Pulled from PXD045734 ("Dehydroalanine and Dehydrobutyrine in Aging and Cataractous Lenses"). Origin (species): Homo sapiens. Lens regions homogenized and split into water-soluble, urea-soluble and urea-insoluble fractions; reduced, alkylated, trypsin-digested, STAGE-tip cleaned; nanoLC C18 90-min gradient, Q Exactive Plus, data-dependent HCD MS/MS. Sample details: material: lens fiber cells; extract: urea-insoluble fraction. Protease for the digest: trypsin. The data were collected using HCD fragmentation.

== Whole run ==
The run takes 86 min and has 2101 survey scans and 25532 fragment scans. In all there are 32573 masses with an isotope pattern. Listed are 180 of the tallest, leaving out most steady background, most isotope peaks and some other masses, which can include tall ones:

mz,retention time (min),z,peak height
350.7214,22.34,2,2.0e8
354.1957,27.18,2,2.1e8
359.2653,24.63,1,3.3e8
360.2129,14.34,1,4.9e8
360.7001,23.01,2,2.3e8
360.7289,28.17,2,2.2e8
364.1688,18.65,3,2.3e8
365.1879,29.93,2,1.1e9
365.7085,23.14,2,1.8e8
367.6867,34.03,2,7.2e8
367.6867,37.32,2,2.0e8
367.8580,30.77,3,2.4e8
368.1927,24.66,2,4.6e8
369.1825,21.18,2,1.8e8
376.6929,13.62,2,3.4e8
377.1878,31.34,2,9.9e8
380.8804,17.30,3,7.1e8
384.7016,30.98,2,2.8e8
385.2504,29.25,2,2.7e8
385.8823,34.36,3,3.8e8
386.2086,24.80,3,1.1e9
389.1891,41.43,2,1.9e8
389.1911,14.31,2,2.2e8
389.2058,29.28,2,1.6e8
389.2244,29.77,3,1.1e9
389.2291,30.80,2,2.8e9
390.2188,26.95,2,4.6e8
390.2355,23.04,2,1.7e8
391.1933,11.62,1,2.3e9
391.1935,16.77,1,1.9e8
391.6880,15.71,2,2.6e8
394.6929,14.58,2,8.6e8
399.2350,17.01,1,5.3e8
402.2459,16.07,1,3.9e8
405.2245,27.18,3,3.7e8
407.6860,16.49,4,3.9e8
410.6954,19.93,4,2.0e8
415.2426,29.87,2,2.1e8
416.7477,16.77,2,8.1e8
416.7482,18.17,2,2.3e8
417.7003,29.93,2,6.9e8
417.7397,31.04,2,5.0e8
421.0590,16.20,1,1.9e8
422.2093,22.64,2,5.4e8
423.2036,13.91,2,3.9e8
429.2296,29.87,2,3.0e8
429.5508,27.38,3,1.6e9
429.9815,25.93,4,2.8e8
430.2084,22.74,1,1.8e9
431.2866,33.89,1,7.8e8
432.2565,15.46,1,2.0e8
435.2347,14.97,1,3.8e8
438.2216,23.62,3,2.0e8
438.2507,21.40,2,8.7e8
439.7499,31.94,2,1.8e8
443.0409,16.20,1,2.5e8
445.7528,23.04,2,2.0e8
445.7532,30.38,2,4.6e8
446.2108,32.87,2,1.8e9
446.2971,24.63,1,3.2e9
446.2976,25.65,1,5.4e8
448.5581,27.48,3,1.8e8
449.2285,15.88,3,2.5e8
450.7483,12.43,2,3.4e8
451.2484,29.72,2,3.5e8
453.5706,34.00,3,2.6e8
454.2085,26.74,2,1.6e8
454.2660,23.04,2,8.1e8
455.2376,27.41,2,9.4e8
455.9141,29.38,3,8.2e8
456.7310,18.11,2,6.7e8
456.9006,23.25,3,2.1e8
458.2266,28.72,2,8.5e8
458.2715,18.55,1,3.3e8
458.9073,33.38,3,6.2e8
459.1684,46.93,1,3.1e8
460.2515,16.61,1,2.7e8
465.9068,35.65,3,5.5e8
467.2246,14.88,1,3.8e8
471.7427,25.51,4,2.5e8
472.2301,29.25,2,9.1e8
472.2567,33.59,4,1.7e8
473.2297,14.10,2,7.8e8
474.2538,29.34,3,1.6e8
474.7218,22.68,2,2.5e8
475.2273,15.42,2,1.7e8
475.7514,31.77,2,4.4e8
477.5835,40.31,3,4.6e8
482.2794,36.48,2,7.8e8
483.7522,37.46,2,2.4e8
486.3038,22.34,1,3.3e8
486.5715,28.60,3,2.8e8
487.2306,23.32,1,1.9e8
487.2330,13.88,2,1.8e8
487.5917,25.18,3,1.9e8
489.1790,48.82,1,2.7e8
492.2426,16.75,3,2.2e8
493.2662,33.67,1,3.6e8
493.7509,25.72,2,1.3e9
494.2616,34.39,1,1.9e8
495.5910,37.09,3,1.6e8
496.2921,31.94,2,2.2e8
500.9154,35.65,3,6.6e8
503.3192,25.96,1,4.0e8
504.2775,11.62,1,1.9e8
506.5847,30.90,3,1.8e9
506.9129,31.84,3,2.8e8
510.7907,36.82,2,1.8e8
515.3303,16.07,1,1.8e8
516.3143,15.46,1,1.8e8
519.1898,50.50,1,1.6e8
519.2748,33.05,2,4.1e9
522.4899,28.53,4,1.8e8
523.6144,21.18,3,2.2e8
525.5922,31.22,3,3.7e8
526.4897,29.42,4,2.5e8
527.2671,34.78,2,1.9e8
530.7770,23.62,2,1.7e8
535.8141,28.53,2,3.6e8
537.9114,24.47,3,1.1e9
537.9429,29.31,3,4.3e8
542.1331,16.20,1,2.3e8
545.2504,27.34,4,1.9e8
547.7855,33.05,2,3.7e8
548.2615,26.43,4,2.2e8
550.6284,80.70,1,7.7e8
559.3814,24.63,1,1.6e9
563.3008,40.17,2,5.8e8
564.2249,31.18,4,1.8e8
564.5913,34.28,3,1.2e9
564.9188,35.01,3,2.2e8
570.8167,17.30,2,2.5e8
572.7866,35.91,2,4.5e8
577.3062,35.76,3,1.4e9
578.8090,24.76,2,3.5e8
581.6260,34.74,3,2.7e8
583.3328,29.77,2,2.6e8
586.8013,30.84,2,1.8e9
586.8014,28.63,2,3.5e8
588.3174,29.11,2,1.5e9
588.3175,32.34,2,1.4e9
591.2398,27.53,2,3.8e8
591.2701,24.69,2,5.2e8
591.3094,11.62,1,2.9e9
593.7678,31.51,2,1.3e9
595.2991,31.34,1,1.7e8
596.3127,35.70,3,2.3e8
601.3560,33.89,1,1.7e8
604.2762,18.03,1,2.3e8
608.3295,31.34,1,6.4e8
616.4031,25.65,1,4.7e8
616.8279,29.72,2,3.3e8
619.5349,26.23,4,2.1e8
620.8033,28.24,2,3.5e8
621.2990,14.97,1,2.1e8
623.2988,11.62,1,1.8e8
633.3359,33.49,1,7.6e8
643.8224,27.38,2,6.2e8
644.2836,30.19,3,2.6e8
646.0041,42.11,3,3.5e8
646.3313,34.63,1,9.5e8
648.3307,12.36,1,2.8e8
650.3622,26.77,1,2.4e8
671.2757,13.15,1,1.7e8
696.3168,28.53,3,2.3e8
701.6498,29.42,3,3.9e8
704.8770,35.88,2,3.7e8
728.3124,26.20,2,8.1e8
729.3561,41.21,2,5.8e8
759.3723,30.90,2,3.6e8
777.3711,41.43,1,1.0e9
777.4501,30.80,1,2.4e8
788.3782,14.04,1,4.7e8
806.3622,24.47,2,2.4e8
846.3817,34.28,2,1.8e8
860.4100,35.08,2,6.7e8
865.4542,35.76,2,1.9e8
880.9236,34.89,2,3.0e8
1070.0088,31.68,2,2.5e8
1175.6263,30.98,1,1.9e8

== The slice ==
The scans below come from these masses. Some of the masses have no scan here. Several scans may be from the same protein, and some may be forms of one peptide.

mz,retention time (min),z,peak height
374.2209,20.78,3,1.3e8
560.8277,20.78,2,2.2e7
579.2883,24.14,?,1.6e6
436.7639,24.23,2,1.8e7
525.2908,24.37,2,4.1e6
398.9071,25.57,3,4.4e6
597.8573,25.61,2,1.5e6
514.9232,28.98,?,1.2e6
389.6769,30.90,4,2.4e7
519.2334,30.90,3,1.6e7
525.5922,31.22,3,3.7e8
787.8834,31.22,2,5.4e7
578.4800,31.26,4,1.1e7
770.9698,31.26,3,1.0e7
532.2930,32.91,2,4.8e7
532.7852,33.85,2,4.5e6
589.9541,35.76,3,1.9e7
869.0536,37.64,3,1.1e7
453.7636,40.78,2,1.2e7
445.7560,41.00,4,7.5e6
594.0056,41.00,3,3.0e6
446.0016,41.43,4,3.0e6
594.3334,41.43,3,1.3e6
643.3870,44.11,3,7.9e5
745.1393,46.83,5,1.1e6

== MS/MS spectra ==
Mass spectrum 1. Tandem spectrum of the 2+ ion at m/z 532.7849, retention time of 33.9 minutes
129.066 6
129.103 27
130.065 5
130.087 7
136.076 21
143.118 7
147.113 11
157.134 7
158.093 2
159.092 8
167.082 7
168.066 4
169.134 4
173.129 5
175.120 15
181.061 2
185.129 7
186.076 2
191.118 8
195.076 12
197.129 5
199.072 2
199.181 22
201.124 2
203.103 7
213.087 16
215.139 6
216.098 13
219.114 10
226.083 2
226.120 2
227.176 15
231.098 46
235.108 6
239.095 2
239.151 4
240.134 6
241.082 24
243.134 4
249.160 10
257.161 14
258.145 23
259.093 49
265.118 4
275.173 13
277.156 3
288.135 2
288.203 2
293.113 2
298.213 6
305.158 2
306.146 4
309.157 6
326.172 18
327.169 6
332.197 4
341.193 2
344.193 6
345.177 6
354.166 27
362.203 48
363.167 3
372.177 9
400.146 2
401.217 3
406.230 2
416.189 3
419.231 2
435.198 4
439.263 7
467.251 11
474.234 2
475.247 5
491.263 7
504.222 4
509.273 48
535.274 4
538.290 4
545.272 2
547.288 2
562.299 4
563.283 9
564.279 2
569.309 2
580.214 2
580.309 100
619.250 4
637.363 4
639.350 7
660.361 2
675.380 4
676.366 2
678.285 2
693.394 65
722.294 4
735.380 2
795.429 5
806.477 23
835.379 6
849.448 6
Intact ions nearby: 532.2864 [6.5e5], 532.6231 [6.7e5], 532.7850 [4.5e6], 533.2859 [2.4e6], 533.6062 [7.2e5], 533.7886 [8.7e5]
Candidates:
1) EQ(deam)ILAFSQK (confidence 98%)
Ion assignments: y1-H2O = 129.103 | y1-NH3 = 130.087 | y1 = 147.113 | int LA-CO = 157.134 | int LA = 185.129 | int AF-CO = 191.118 | int IL-CO = 199.181 | int Q(deam)I-CO = 215.139 | int SQ = 216.098 | int AF = 219.114 | int IL = 227.176 | a2 = 231.098 | int FS = 235.108 | b2-H2O = 241.082 | int Q(deam)I = 243.134 | y2-H2O = 257.161 | y2-NH3 = 258.145 | b2 = 259.093 | y2 = 275.173 | int AFS-H2O = 288.135 | int ILA = 298.213 | int AFS = 306.146 | int LAF = 332.197 | y3-H2O = 344.193 | y3-NH3 = 345.177 | b3-H2O = 354.166 | y3 = 362.203 | int FSQ = 363.167 | b3 = 372.177 | int LAFS = 419.231 | b4-H2O = 467.251 | y4-H2O = 491.263 | y4 = 509.273 | b5-H2O = 538.290 | y5-H2O = 562.299 | y5-NH3 = 563.283 | y5 = 580.309 | y6-H2O = 675.380 | y6-NH3 = 676.366 | y6 = 693.394 | y7 = 806.477

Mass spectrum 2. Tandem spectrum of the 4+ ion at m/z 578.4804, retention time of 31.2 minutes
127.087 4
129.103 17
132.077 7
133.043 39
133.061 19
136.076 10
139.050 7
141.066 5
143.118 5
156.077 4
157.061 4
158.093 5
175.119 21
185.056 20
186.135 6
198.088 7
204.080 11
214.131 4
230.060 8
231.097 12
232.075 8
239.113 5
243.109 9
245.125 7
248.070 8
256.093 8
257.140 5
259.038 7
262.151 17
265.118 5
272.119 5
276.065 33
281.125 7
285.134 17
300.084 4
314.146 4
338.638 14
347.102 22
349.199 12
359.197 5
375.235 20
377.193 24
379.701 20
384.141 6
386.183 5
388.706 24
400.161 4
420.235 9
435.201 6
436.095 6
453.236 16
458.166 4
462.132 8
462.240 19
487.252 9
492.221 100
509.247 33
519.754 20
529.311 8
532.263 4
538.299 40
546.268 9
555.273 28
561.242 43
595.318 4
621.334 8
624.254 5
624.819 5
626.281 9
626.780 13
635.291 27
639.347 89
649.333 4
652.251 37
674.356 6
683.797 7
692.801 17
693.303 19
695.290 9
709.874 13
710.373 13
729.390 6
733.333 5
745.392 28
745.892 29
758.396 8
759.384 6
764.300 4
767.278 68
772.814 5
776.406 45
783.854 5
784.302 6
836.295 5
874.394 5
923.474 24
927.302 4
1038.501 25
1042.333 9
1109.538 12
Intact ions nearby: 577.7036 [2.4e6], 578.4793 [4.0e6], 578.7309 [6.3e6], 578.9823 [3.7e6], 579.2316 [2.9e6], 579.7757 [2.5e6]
Candidates:
1) (cam)-RYDC(cam)DC(cam)DC(cam)ADFHTYLSR (confidence 85%)
Ion assignments: imm(C(cam)) = 133.043 | imm(Y) = 136.076 | y1-NH3 = 158.093 | y1 = 175.119 | a1 = 186.135 | int C(cam)A-CO = 204.080 | b1 = 214.131 | int C(cam)A = 232.075 | int HT = 239.113 | y2-NH3 = 245.125 | int DC(cam)-CO = 248.070 | int FH-CO = 257.140 | y2 = 262.151 | int TY = 265.118 | int DC(cam) = 276.065 | int FH = 285.134 | int DC(cam)A = 347.102 | a2 = 349.199 | y3 = 375.235 | b2 = 377.193 | y6-H2O(2+) = 379.701 | b5(2+) = 384.141 | int FHT = 386.183 | y6(2+) = 388.706 | int DFH = 400.161 | int C(cam)DC(cam) = 436.095 | y7-H2O(2+) = 453.236 | int DC(cam)AD = 462.132 | y7(2+) = 462.240 | b3 = 492.221 | y8(2+) = 519.754 | y4 = 538.299 | y9-H2O(2+) = 546.268 | y9(2+) = 555.273 | y5-H2O = 621.334 | a4 = 624.254 | y10-H2O(2+) = 626.281 | y10-NH3(2+) = 626.780 | y10(2+) = 635.291 | y5 = 639.347 | b4 = 652.251 | y11-H2O(2+) = 683.797 | y11(2+) = 692.801 | y11(2+) iso1 = 693.303 | y6-H2O = 758.396 | y6-NH3 = 759.384 | y12-NH3(2+) = 764.300 | b5 = 767.278 | y12(2+) = 772.814 | y6 = 776.406 | y7 = 923.474 | b6 = 927.302 | y8 = 1038.501 | b7 = 1042.333 | y9 = 1109.538

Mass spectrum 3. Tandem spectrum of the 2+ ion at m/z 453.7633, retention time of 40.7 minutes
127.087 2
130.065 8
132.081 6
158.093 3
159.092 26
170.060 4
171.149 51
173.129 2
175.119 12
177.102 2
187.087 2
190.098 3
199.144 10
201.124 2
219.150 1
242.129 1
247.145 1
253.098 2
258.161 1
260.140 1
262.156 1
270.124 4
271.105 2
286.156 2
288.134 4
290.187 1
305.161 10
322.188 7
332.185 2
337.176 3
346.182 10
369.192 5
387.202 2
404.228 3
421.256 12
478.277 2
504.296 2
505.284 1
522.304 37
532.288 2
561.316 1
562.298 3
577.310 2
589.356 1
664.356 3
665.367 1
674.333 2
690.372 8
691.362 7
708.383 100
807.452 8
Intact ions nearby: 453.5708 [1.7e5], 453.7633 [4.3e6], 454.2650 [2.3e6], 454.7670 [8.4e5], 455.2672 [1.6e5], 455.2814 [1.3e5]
Candidates:
1) VVWTVFR (confidence 99%)
Ion assignments: y1-NH3 = 158.093 | imm(W) = 159.092 | a2 = 171.149 | int TV-CO = 173.129 | y1 = 175.119 | b2 = 199.144 | int TV = 201.124 | int VF-CO = 219.150 | int VF = 247.145 | int VW-CO = 258.161 | int WT-CO = 260.140 | int WT-H2O = 270.124 | int VW = 286.156 | int WT = 288.134 | y2-NH3 = 305.161 | y2 = 322.188 | y5-NH3(2+) = 346.182 | int VWT-H2O = 369.192 | int VWT = 387.202 | y6(2+) = 404.228 | y3 = 421.256 | y4-H2O = 504.296 | y4 = 522.304 | y5-H2O = 690.372 | y5-NH3 = 691.362 | y5 = 708.383 | y6 = 807.452

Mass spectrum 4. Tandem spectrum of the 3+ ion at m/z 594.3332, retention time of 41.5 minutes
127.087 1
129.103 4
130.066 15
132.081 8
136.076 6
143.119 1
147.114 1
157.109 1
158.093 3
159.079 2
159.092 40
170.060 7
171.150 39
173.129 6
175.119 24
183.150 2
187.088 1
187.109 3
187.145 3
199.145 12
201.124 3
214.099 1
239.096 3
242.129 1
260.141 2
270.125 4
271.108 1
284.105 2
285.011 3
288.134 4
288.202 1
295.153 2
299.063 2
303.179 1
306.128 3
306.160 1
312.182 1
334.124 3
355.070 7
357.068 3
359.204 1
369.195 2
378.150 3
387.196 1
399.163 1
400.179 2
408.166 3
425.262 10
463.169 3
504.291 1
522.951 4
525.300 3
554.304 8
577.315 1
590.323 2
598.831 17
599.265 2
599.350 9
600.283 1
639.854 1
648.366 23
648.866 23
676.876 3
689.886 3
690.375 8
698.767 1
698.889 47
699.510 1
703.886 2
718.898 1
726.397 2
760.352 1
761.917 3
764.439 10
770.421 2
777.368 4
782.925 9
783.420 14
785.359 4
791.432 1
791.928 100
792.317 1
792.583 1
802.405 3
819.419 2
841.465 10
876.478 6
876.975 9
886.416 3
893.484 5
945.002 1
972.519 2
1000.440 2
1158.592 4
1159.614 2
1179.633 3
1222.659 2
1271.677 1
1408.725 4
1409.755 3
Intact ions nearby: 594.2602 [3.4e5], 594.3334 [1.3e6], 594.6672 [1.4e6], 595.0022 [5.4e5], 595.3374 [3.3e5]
Compared with scan 3, this peptide measures about 874.47 Da heavier. The peaks in common include that scan's b2 and y1. Shifted by that mass, divided by the ion's charge: scan 3's y6(2+) to 841.465 (y13(2+) here).
Candidates:
1) VVWTVFREPIQ(deam)LHR (confidence 99%)
Ion assignments: y1-H2O = 157.109 | y1-NH3 = 158.093 | imm(W) = 159.092 | a2 = 171.150 | int TV-CO = 173.129 | y1 = 175.119 | b2 = 199.145 | int TV = 201.124 | int WT-CO = 260.141 | int WT-H2O = 270.125 | int WT = 288.134 | y2-NH3 = 295.153 | y2 = 312.182 | y3 = 425.262 | int TVFR = 504.291 | y8(2+) = 525.300 | y4 = 554.304 | y9-NH3(2+) = 590.323 | y9(2+) = 598.831 | y10-NH3(2+) = 639.854 | y10(2+) = 648.366 | y10(2+) iso1 = 648.866 | y11-H2O(2+) = 689.886 | y11-NH3(2+) = 690.375 | y11(2+) = 698.889 | y6 = 764.439 | y12-H2O(2+) = 782.925 | y12-NH3(2+) = 783.420 | y12(2+) = 791.928 | y13(2+) = 841.465 | y7 = 893.484 | y9-NH3 = 1179.633

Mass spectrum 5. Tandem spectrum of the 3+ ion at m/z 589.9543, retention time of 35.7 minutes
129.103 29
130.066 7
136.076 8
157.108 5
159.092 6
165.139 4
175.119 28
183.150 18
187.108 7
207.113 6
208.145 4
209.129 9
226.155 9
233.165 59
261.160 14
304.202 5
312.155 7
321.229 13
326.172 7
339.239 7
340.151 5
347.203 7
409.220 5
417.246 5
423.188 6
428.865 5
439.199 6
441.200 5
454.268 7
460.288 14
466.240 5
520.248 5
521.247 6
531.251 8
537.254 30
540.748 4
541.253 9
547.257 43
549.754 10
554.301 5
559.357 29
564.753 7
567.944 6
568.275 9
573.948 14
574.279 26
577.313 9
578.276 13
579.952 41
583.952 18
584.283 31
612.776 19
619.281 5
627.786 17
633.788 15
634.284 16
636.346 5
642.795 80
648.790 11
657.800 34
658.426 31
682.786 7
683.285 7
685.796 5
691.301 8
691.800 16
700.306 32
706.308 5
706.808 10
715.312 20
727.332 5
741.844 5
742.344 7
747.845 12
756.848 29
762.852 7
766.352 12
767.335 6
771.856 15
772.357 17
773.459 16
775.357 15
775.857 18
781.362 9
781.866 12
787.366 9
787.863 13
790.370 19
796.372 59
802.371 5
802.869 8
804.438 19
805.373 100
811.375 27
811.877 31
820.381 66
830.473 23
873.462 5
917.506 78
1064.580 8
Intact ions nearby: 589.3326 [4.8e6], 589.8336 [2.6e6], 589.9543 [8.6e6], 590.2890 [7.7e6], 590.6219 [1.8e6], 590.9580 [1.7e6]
Candidates: unknown

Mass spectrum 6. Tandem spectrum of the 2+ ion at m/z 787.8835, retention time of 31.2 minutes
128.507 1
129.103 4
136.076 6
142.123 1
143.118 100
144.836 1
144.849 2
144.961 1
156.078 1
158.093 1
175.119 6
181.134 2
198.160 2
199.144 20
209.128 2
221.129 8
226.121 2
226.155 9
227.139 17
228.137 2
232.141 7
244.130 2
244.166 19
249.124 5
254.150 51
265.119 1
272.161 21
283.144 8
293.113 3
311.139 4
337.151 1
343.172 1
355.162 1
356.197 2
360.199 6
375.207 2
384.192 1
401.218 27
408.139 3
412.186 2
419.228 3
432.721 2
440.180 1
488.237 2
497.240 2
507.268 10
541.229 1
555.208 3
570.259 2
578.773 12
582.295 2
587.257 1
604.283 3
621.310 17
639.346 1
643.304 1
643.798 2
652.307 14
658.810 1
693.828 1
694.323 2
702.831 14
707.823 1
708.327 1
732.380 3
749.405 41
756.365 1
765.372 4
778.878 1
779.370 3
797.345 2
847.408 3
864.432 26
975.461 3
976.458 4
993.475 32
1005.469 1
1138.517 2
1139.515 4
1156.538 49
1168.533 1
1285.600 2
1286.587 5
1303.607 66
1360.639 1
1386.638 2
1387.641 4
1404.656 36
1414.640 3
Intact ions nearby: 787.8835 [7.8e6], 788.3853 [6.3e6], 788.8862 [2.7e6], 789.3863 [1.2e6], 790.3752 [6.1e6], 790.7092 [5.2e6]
Candidates:
1) (cam)-ITFYEDKNFQGR (confidence 85%)
Ion assignments: imm(Y) = 136.076 | a1 = 143.118 | y1-NH3 = 158.093 | y1 = 175.119 | int TF-CO = 221.129 | y2 = 232.141 | int DK = 244.130 | a2 = 244.166 | int TF = 249.124 | b2-H2O = 254.150 | int YE-CO = 265.119 | b2 = 272.161 | int FY-CO = 283.144 | int YE = 293.113 | int FY = 311.139 | y3-NH3 = 343.172 | y3 = 360.199 | y6(2+) = 375.207 | b3-H2O = 401.218 | int YED = 408.139 | int TFY = 412.186 | b3 = 419.228 | y7(2+) = 432.721 | int FYE = 440.180 | y8-H2O(2+) = 488.237 | y8(2+) = 497.240 | y4 = 507.268 | int TFYE = 541.229 | int FYED = 555.208 | y9-NH3(2+) = 570.259 | y9(2+) = 578.773 | b4 = 582.295 | y5-NH3 = 604.283 | y5 = 621.310 | y10-H2O(2+) = 643.304 | y10-NH3(2+) = 643.798 | y10(2+) = 652.307 | y11-H2O(2+) = 693.828 | y11-NH3(2+) = 694.323 | y11(2+) = 702.831 | y6-NH3 = 732.380 | y6 = 749.405 | precursor-H2O(2+) = 778.878 | precursor-NH3(2+) = 779.370 | y7-NH3 = 847.408 | y7 = 864.432 | y8-H2O = 975.461 | y8 = 993.475 | y9-NH3 = 1139.515 | y9 = 1156.538 | y10-H2O = 1285.600 | y10-NH3 = 1286.587 | y10 = 1303.607 | y11-H2O = 1386.638 | y11-H2O iso1 = 1387.641 | y11 = 1404.656

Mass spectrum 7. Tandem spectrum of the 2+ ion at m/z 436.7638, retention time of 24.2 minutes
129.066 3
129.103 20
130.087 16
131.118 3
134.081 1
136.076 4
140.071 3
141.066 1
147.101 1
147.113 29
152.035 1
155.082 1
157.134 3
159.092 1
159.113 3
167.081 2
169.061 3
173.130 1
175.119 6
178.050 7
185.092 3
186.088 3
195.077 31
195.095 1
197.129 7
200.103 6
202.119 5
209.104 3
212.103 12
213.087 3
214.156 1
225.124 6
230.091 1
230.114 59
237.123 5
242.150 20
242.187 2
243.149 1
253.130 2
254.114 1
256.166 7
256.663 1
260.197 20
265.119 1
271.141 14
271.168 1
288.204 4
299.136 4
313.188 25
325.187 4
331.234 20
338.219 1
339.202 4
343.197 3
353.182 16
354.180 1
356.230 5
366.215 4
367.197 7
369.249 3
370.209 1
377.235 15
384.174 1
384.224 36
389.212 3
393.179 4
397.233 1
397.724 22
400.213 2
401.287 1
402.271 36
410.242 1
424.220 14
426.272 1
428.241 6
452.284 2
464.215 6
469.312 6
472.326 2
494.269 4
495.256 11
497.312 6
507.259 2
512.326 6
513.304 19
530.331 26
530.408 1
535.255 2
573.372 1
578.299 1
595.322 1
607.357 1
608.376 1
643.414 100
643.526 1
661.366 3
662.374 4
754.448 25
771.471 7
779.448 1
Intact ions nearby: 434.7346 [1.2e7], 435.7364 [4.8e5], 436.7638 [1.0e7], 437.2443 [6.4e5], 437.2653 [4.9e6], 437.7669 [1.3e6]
Candidates:
1) TQLQAAIK (confidence 99%)
Ion assignments: y1-H2O = 129.103 | y1-NH3 = 130.087 | y1 = 147.113 | int QA = 200.103 | a2 = 202.119 | b2-H2O = 212.103 | b2-NH3 = 213.087 | int QL-CO = 214.156 | b2 = 230.114 | int QL = 242.150 | y2-H2O = 242.187 | int AAI = 256.166 | y2 = 260.197 | int QAA = 271.141 | int LQA = 313.188 | b3-H2O = 325.187 | y3 = 331.234 | b3 = 343.197 | int QLQ = 370.209 | int LQAA = 384.224 | y4 = 402.271 | y5-NH3 = 513.304 | y5 = 530.331 | b6-H2O = 595.322 | y6 = 643.414 | y7-NH3 = 754.448 | y7 = 771.471

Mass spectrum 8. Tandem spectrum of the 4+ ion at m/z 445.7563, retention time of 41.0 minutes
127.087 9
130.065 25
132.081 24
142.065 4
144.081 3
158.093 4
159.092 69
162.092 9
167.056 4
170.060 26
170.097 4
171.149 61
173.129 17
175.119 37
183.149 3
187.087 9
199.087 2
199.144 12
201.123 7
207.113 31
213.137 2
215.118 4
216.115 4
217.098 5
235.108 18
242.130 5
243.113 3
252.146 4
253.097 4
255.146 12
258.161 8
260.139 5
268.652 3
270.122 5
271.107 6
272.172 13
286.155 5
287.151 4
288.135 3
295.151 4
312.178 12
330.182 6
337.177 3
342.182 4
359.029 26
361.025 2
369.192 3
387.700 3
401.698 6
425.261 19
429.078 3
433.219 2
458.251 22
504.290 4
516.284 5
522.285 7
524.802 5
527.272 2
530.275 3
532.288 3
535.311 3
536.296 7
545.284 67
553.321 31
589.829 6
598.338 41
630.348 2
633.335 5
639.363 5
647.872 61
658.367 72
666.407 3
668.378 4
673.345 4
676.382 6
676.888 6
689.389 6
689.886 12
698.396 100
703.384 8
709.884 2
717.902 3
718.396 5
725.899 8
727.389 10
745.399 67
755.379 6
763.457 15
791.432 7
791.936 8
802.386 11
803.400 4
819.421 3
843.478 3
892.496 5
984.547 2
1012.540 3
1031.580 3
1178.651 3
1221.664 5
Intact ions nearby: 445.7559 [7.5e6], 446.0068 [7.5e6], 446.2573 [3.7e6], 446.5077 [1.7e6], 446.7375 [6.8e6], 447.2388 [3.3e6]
Compared with scan 4, this peptide measures about 0.98 Da lighter. The peaks in common include that scan's b2, y1, y2 and y3. Moved by the same mass, divided by the ion's charge: scan 4's y4 to 553.321, y6 to 763.457, y7 to 892.496, y8(2+) to 524.802, y9(2+) to 598.338.
Candidates:
1) VVWTVFREPIQLHR (confidence 99%)
Ion assignments: y1-NH3 = 158.093 | imm(W) = 159.092 | a2 = 171.149 | int TV-CO = 173.129 | y1 = 175.119 | b2 = 199.144 | int TV = 201.123 | y3(2+) = 213.137 | int VW-CO = 258.161 | int WT-CO = 260.139 | y4-NH3(2+) = 268.652 | int WT-H2O = 270.122 | int VW = 286.155 | int WT = 288.135 | y2-NH3 = 295.151 | y2 = 312.178 | y3 = 425.261 | int FRE = 433.219 | int TVFR = 504.290 | y8(2+) = 524.802 | int FREP = 530.275 | int VFRE = 532.288 | y4-H2O = 535.311 | y4-NH3 = 536.296 | y4 = 553.321 | y9-NH3(2+) = 589.829 | y9(2+) = 598.338 | y10-NH3(2+) = 639.363 | y10(2+) = 647.872 | y5 = 666.407 | y11-H2O(2+) = 689.389 | y11-NH3(2+) = 689.886 | y11(2+) = 698.396 | y6 = 763.457 | y12(2+) = 791.432 | y12(2+) iso1 = 791.936 | y7 = 892.496 | y8-NH3 = 1031.580 | y9-NH3 = 1178.651
Probably co-isolated: FSLSWPR [z=2] - b2 = 235.108 | y2 = 272.172 | y3 = 458.251 | y4 = 545.284 | y5 = 658.367 | y6 = 745.399

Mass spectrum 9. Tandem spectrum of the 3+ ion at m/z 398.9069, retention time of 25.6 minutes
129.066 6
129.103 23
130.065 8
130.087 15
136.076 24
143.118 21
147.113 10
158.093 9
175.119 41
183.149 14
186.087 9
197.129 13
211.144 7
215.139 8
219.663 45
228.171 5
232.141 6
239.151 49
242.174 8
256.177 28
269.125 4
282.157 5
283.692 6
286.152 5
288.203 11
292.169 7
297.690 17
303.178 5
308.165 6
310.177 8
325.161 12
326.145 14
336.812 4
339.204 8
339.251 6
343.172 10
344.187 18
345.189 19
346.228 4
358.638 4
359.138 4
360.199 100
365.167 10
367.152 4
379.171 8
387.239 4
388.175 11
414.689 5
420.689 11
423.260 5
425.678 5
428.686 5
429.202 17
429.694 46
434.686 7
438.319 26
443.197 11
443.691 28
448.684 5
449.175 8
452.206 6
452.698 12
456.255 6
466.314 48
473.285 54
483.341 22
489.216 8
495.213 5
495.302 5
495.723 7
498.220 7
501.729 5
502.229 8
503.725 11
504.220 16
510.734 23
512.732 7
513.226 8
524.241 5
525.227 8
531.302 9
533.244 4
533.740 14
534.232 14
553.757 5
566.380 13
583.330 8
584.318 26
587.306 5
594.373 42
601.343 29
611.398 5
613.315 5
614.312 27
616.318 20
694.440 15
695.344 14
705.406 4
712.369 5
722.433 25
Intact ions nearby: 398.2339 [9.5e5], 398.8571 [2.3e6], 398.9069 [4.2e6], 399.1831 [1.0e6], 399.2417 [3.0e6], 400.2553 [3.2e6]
Candidates:
1) VRPLQQLGQR (confidence 99%)
Ion assignments: y1-NH3 = 158.093 | y1 = 175.119 | b2-NH3 = 239.151 | b2 = 256.177 | y2-NH3 = 286.152 | b5(2+) = 297.690 | y2 = 303.178 | int PLQ = 339.204 | y3-NH3 = 343.172 | y3 = 360.199 | a4 = 438.319 | y4-NH3 = 456.255 | b4 = 466.314 | y4 = 473.285 | int RPLQ = 495.302 | a5 = 566.380 | y5-NH3 = 584.318 | b5 = 594.373 | y5 = 601.343 | a6 = 694.440 | b6-NH3 = 705.406 | y6-NH3 = 712.369 | b6 = 722.433

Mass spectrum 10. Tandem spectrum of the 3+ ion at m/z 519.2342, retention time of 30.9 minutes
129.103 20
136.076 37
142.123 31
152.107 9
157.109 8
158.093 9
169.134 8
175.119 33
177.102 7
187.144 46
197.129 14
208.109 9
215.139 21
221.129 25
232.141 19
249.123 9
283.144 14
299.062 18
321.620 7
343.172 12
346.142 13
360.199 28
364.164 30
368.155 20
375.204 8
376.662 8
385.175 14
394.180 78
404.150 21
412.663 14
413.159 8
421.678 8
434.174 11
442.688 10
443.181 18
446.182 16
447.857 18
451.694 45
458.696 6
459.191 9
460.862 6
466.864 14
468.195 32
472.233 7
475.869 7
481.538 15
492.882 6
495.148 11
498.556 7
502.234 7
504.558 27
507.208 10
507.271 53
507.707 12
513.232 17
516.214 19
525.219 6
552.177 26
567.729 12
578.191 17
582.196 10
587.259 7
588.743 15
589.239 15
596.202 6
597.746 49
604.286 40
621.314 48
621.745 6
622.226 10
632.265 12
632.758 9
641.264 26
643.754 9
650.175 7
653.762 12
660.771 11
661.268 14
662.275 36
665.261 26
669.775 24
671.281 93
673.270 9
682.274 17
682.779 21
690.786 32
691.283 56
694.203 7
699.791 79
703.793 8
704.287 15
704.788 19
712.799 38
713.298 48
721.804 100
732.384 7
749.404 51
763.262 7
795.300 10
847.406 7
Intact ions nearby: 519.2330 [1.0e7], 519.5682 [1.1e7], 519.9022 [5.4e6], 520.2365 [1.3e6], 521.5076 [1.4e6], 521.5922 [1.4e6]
Against scan 6, this peptide measures about 19.07 Da lighter. Shared peaks include scan 6's y1, y2, y3, y4, y5, y6 and y6(2+).
Candidates:
1) ITFYEDKNFQGR, carrying a calcium ion in place of two protons (+37.947 Da) at an undetermined site (confidence 90%)
Ion assignments: imm(Y) = 136.076 | y1-H2O = 157.109 | y1-NH3 = 158.093 | y1 = 175.119 | a2 = 187.144 | b2-H2O = 197.129 | b2 = 215.139 | int TF-CO = 221.129 | y2 = 232.141 | int TF = 249.123 | y3-NH3 = 343.172 | y3 = 360.199 | y6(2+) = 375.204 | y7-H2O(2+) = 442.688 | y7-NH3(2+) = 443.181 | y10(3+) = 447.857 | y7(2+) = 451.694 | b7-H2O(2+) = 459.191 | b7(2+) = 468.195 | y11(3+) = 481.538 | y8-H2O(2+) = 507.208 | y4 = 507.271 | y8-NH3(2+) = 507.707 | precursor-H2O(3+) = 513.232 | y8(2+) = 516.214 | b8(2+) = 525.219 | y9-H2O(2+) = 588.743 | y9-NH3(2+) = 589.239 | y9(2+) = 597.746 | y5-NH3 = 604.286 | y5 = 621.314 | y10-H2O(2+) = 662.275 | y10(2+) = 671.281 | b11-NH3(2+) = 682.779 | y11-H2O(2+) = 712.799 | y11-NH3(2+) = 713.298 | y11(2+) = 721.804 | y6-NH3 = 732.384 | y6 = 749.404

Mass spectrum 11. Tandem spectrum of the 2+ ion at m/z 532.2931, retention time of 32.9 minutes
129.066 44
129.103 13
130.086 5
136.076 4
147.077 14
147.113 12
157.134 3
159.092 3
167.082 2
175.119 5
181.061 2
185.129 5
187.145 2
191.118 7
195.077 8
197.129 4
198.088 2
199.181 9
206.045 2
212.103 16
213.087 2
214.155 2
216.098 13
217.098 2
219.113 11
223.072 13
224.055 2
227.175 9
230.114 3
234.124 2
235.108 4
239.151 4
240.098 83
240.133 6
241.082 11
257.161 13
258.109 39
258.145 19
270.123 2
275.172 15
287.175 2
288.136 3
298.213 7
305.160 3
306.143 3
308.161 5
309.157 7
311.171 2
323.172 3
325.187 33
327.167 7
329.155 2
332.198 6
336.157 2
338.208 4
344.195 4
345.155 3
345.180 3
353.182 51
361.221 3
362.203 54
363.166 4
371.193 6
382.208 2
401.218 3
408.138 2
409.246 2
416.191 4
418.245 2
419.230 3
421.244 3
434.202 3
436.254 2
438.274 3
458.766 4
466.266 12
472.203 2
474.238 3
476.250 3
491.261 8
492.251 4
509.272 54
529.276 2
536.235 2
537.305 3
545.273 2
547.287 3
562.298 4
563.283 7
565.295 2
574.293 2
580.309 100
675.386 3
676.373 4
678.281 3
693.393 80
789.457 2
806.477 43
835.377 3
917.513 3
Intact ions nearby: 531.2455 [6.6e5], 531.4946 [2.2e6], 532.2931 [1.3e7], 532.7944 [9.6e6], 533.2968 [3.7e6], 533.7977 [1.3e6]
Against scan 1, the neutral mass is about 0.98 Da lighter. The peaks in common include scan 1's y1, y2, y3, y4, y5, y6 and y7. Shifted by that mass: scan 1's b2 to 258.109, b3 to 371.193.
Candidates:
1) EQILAFSQK (confidence 99%)
Ion assignments: y1-H2O = 129.103 | y1-NH3 = 130.086 | y1 = 147.113 | int LA-CO = 157.134 | int LA = 185.129 | int AF-CO = 191.118 | int SQ-H2O = 198.088 | int IL-CO = 199.181 | int SQ = 216.098 | int FS-H2O = 217.098 | int AF = 219.113 | int IL = 227.175 | a2 = 230.114 | int FS = 235.108 | b2-H2O = 240.098 | b2-NH3 = 241.082 | y2-H2O = 257.161 | b2 = 258.109 | y2-NH3 = 258.145 | y2 = 275.172 | int AFS-H2O = 288.136 | int ILA = 298.213 | int AFS = 306.143 | int LAF = 332.198 | y3-H2O = 344.195 | int FSQ-H2O = 345.155 | y3-NH3 = 345.180 | b3-H2O = 353.182 | y3 = 362.203 | int FSQ = 363.166 | b3 = 371.193 | int LAFS = 419.230 | int AFSQ = 434.202 | y8-H2O(2+) = 458.766 | b4-H2O = 466.266 | y4-H2O = 491.261 | y4 = 509.272 | b5-H2O = 537.305 | y5-H2O = 562.298 | y5-NH3 = 563.283 | y5 = 580.309 | y6-H2O = 675.386 | y6-NH3 = 676.373 | y6 = 693.393 | y7-NH3 = 789.457 | y7 = 806.477 | y8-NH3 = 917.513
Probably co-isolated: RGDYADHQQWMGLSDSVR [z=4] - y1 = 175.119 | b3 = 329.155 | y3 = 361.221 | y4 = 476.250 | b6 = 678.281

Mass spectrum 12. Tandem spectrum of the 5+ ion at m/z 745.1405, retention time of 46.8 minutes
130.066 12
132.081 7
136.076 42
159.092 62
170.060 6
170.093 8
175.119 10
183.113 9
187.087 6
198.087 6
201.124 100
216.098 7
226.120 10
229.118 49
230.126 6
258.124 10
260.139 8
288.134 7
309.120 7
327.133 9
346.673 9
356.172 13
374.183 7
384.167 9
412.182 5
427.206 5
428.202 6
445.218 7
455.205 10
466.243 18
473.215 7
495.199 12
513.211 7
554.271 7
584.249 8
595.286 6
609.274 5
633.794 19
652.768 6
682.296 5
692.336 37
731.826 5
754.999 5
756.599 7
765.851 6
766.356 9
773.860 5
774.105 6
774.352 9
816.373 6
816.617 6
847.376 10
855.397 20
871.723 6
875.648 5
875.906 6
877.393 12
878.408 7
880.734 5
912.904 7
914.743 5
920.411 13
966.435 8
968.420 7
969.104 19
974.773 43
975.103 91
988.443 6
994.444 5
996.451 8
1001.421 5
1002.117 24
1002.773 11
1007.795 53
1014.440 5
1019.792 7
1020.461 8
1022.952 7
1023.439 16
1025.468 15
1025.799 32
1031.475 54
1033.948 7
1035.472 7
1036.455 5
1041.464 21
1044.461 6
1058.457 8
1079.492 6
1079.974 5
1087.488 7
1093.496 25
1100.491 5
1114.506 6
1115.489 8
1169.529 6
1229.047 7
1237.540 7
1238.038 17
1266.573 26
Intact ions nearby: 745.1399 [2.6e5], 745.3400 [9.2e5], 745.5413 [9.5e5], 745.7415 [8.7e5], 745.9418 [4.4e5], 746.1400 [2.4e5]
Candidates: no peptide assigned

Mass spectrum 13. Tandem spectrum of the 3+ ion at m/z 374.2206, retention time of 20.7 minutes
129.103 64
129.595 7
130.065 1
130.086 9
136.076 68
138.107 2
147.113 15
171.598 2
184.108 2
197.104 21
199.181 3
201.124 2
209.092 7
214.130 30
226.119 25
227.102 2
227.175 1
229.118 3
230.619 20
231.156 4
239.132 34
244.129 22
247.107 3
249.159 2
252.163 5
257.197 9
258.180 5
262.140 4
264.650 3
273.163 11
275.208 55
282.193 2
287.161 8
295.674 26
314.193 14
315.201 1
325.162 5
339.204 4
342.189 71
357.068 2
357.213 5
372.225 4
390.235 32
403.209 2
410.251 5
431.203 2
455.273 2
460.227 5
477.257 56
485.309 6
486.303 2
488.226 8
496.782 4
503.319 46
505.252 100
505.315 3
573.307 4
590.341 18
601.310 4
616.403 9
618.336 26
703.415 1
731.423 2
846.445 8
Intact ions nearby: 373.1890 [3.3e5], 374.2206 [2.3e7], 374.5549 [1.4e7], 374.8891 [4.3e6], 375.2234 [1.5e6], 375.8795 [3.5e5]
Candidates:
1) GRQYLLDKK (confidence 99%)
Ion assignments: y1-H2O = 129.103 | y2-NH3(2+) = 129.595 | y1-NH3 = 130.086 | imm(Y) = 136.076 | y2(2+) = 138.107 | y1 = 147.113 | b3(2+) = 171.598 | b2-NH3 = 197.104 | int LL-CO = 199.181 | int LD-CO = 201.124 | b2 = 214.130 | int LL = 227.175 | int LD = 229.118 | int DK = 244.129 | y4(2+) = 252.163 | y2-H2O = 257.197 | y2-NH3 = 258.180 | y2 = 275.208 | a3 = 314.193 | b3-NH3 = 325.162 | b3 = 342.189 | b6-H2O(2+) = 357.213 | y3-H2O = 372.225 | y3 = 390.235 | a4 = 477.257 | y4-H2O = 485.309 | b4-NH3 = 488.226 | y4 = 503.319 | b4 = 505.252 | a5 = 590.341 | b5-NH3 = 601.310 | y5 = 616.403 | b5 = 618.336 | b6 = 731.423 | b7 = 846.445

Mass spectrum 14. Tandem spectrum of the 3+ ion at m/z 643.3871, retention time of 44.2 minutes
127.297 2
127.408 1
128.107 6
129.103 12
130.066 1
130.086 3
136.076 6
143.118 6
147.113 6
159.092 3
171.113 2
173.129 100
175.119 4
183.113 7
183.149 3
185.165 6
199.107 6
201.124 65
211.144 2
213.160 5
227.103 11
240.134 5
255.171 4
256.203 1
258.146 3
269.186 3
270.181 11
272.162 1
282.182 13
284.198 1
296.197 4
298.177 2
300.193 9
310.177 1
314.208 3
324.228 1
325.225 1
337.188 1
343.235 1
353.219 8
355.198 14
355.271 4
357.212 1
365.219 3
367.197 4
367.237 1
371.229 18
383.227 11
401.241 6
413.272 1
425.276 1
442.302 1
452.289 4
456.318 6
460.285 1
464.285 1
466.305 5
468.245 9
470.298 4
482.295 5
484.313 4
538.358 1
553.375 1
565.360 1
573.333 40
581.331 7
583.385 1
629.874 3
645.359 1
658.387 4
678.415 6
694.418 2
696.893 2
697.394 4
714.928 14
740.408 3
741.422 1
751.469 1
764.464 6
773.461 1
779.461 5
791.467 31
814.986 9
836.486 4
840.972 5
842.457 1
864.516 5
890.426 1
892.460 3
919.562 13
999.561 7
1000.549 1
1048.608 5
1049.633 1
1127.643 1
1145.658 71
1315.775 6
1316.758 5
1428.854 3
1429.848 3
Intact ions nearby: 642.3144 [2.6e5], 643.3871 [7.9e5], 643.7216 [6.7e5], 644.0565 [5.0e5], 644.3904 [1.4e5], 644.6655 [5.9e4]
Candidates:
1) SLVTVLGIPQ(deam)KPIITGYK (confidence 99%)
Ion assignments: y1-H2O = 129.103 | y1-NH3 = 130.086 | imm(Y) = 136.076 | int LG-CO = 143.118 | y1 = 147.113 | int LG = 171.113 | a2 = 173.129 | b2-H2O = 183.113 | int IP-CO = 183.149 | int LV-CO = 185.165 | int PQ(deam)-CO = 199.107 | b2 = 201.124 | int IP = 211.144 | int LV = 213.160 | int PQ(deam) = 227.103 | int Q(deam)K = 258.146 | int VLG = 270.181 | int ITG = 272.162 | b3-H2O = 282.182 | int LGI = 284.198 | int LVT-H2O = 296.197 | b3 = 300.193 | y2 = 310.177 | int LVT = 314.208 | int PII = 324.228 | int PQ(deam)K = 355.198 | y3 = 367.197 | int TVLG = 371.229 | b4-H2O = 383.227 | b4 = 401.241 | int PIIT = 425.276 | y8(2+) = 460.285 | y4 = 468.245 | b5-H2O = 482.295 | y10(2+) = 573.333 | y5 = 581.331 | y11(2+) = 629.874 | int PIITGY = 645.359 | y12(2+) = 658.387 | int PQ(deam)KPII = 678.415 | y6 = 694.418 | y13(2+) = 714.928 | y14(2+) = 764.464 | y7-H2O = 773.461 | y7 = 791.467 | y15(2+) = 814.986 | y16(2+) = 864.516 | y8 = 919.562 | y9 = 1048.608 | y10-H2O = 1127.643 | y10 = 1145.658 | y12 = 1315.775 | y13 = 1428.854 | y13 iso1 = 1429.848

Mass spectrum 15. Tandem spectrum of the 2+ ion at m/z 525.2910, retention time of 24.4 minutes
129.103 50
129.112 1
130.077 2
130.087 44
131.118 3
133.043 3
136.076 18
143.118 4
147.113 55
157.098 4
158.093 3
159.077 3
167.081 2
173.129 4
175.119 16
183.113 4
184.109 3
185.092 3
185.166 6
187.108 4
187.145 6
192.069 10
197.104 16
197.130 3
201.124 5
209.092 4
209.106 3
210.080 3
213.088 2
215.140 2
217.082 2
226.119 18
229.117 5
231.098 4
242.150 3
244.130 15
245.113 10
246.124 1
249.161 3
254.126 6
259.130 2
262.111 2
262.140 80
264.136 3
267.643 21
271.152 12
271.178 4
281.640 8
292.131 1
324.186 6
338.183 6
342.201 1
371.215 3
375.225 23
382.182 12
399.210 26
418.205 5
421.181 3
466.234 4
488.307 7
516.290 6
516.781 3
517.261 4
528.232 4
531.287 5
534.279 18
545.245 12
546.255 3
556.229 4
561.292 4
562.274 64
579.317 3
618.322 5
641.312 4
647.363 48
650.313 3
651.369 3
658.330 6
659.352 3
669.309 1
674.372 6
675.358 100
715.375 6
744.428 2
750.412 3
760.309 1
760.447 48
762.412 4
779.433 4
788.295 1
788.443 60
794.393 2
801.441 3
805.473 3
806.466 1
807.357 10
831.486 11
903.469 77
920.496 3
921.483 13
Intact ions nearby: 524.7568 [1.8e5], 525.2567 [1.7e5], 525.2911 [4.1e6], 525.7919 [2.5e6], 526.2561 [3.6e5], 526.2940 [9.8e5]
Candidates:
1) (cam)-GRQYLLDK (confidence 75%)
Ion assignments: y1-H2O = 129.103 | imm(R) = 129.112 | y1-NH3 = 130.087 | imm(Y) = 136.076 | y1 = 147.113 | int LD-CO = 201.124 | int LD = 229.117 | y2-H2O = 244.130 | y2-NH3 = 245.113 | b2-NH3 = 254.126 | y2 = 262.140 | int QY-CO = 264.136 | b2 = 271.152 | b4(2+) = 281.640 | int QY = 292.131 | b5(2+) = 338.183 | int LLD = 342.201 | a3 = 371.215 | y3 = 375.225 | b3-NH3 = 382.182 | b3 = 399.210 | y4 = 488.307 | precursor-H2O(2+) = 516.290 | precursor-NH3(2+) = 516.781 | a4 = 534.279 | b4-NH3 = 545.245 | b4 = 562.274 | a5 = 647.363 | y5 = 651.369 | b5-NH3 = 658.330 | b5 = 675.358 | a6 = 760.447 | y6 = 779.433 | b6 = 788.443 | b7 = 903.469

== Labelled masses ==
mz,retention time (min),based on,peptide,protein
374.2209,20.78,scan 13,GRQYLLDKK,CRYGS
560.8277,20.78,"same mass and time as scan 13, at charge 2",GRQYLLDKK,CRYGS
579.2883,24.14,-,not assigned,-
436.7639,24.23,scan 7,TQLQAAIK,SMCO3
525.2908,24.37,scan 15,(cam)-GRQYLLDK (uncertain),"CRYGS, if the peptide is right"
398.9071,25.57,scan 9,VRPLQQLGQR,CA4
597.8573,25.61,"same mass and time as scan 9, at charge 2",VRPLQQLGQR,CA4
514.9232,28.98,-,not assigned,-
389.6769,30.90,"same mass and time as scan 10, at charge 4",ITFYEDKNFQGR with a calcium ion in place of two protons (+37.947 Da) (unlocalised),CRYGS
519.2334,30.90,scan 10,"ITFYEDKNFQGR and a calcium ion in place of two protons (+37.947 Da), position not fixed by the fragments",CRYGS
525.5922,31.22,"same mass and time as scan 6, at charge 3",(cam)-ITFYEDKNFQGR,CRYGS
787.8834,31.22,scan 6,(cam)-ITFYEDKNFQGR,CRYGS
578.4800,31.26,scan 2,(cam)-RYDC(cam)DC(cam)DC(cam)ADFHTYLSR,CRYGS
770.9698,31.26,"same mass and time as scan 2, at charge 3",(cam)-RYDC(cam)DC(cam)DC(cam)ADFHTYLSR,CRYGS
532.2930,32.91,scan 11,EQILAFSQK,CA4
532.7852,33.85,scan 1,EQ(deam)ILAFSQK,CA4
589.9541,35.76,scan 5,not assigned,-
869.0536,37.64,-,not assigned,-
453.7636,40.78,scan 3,VVWTVFR,CA4
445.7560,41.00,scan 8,VVWTVFREPIQLHR,CA4
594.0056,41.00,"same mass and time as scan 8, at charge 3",VVWTVFREPIQLHR,CA4
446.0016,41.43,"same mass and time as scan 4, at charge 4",VVWTVFREPIQ(deam)LHR,CA4
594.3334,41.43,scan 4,VVWTVFREPIQ(deam)LHR,CA4
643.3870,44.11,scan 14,SLVTVLGIPQ(deam)KPIITGYK,CADM3
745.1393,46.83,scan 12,not assigned,-

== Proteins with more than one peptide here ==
- Scans 1, 3, 4, 8, 9 and 11: 4 peptides of Carbonic anhydrase 4 (CA4, P22748). These scans cover residues 233-255 and 270-279 of its 312 residues.
- Scans 2, 6, 10 and 13: 3 peptides of Gamma-crystallin S (CRYGS, P22914). These scans cover residues 8-36 and 147-155 of its 178 residues. Scan 15 may belong here too.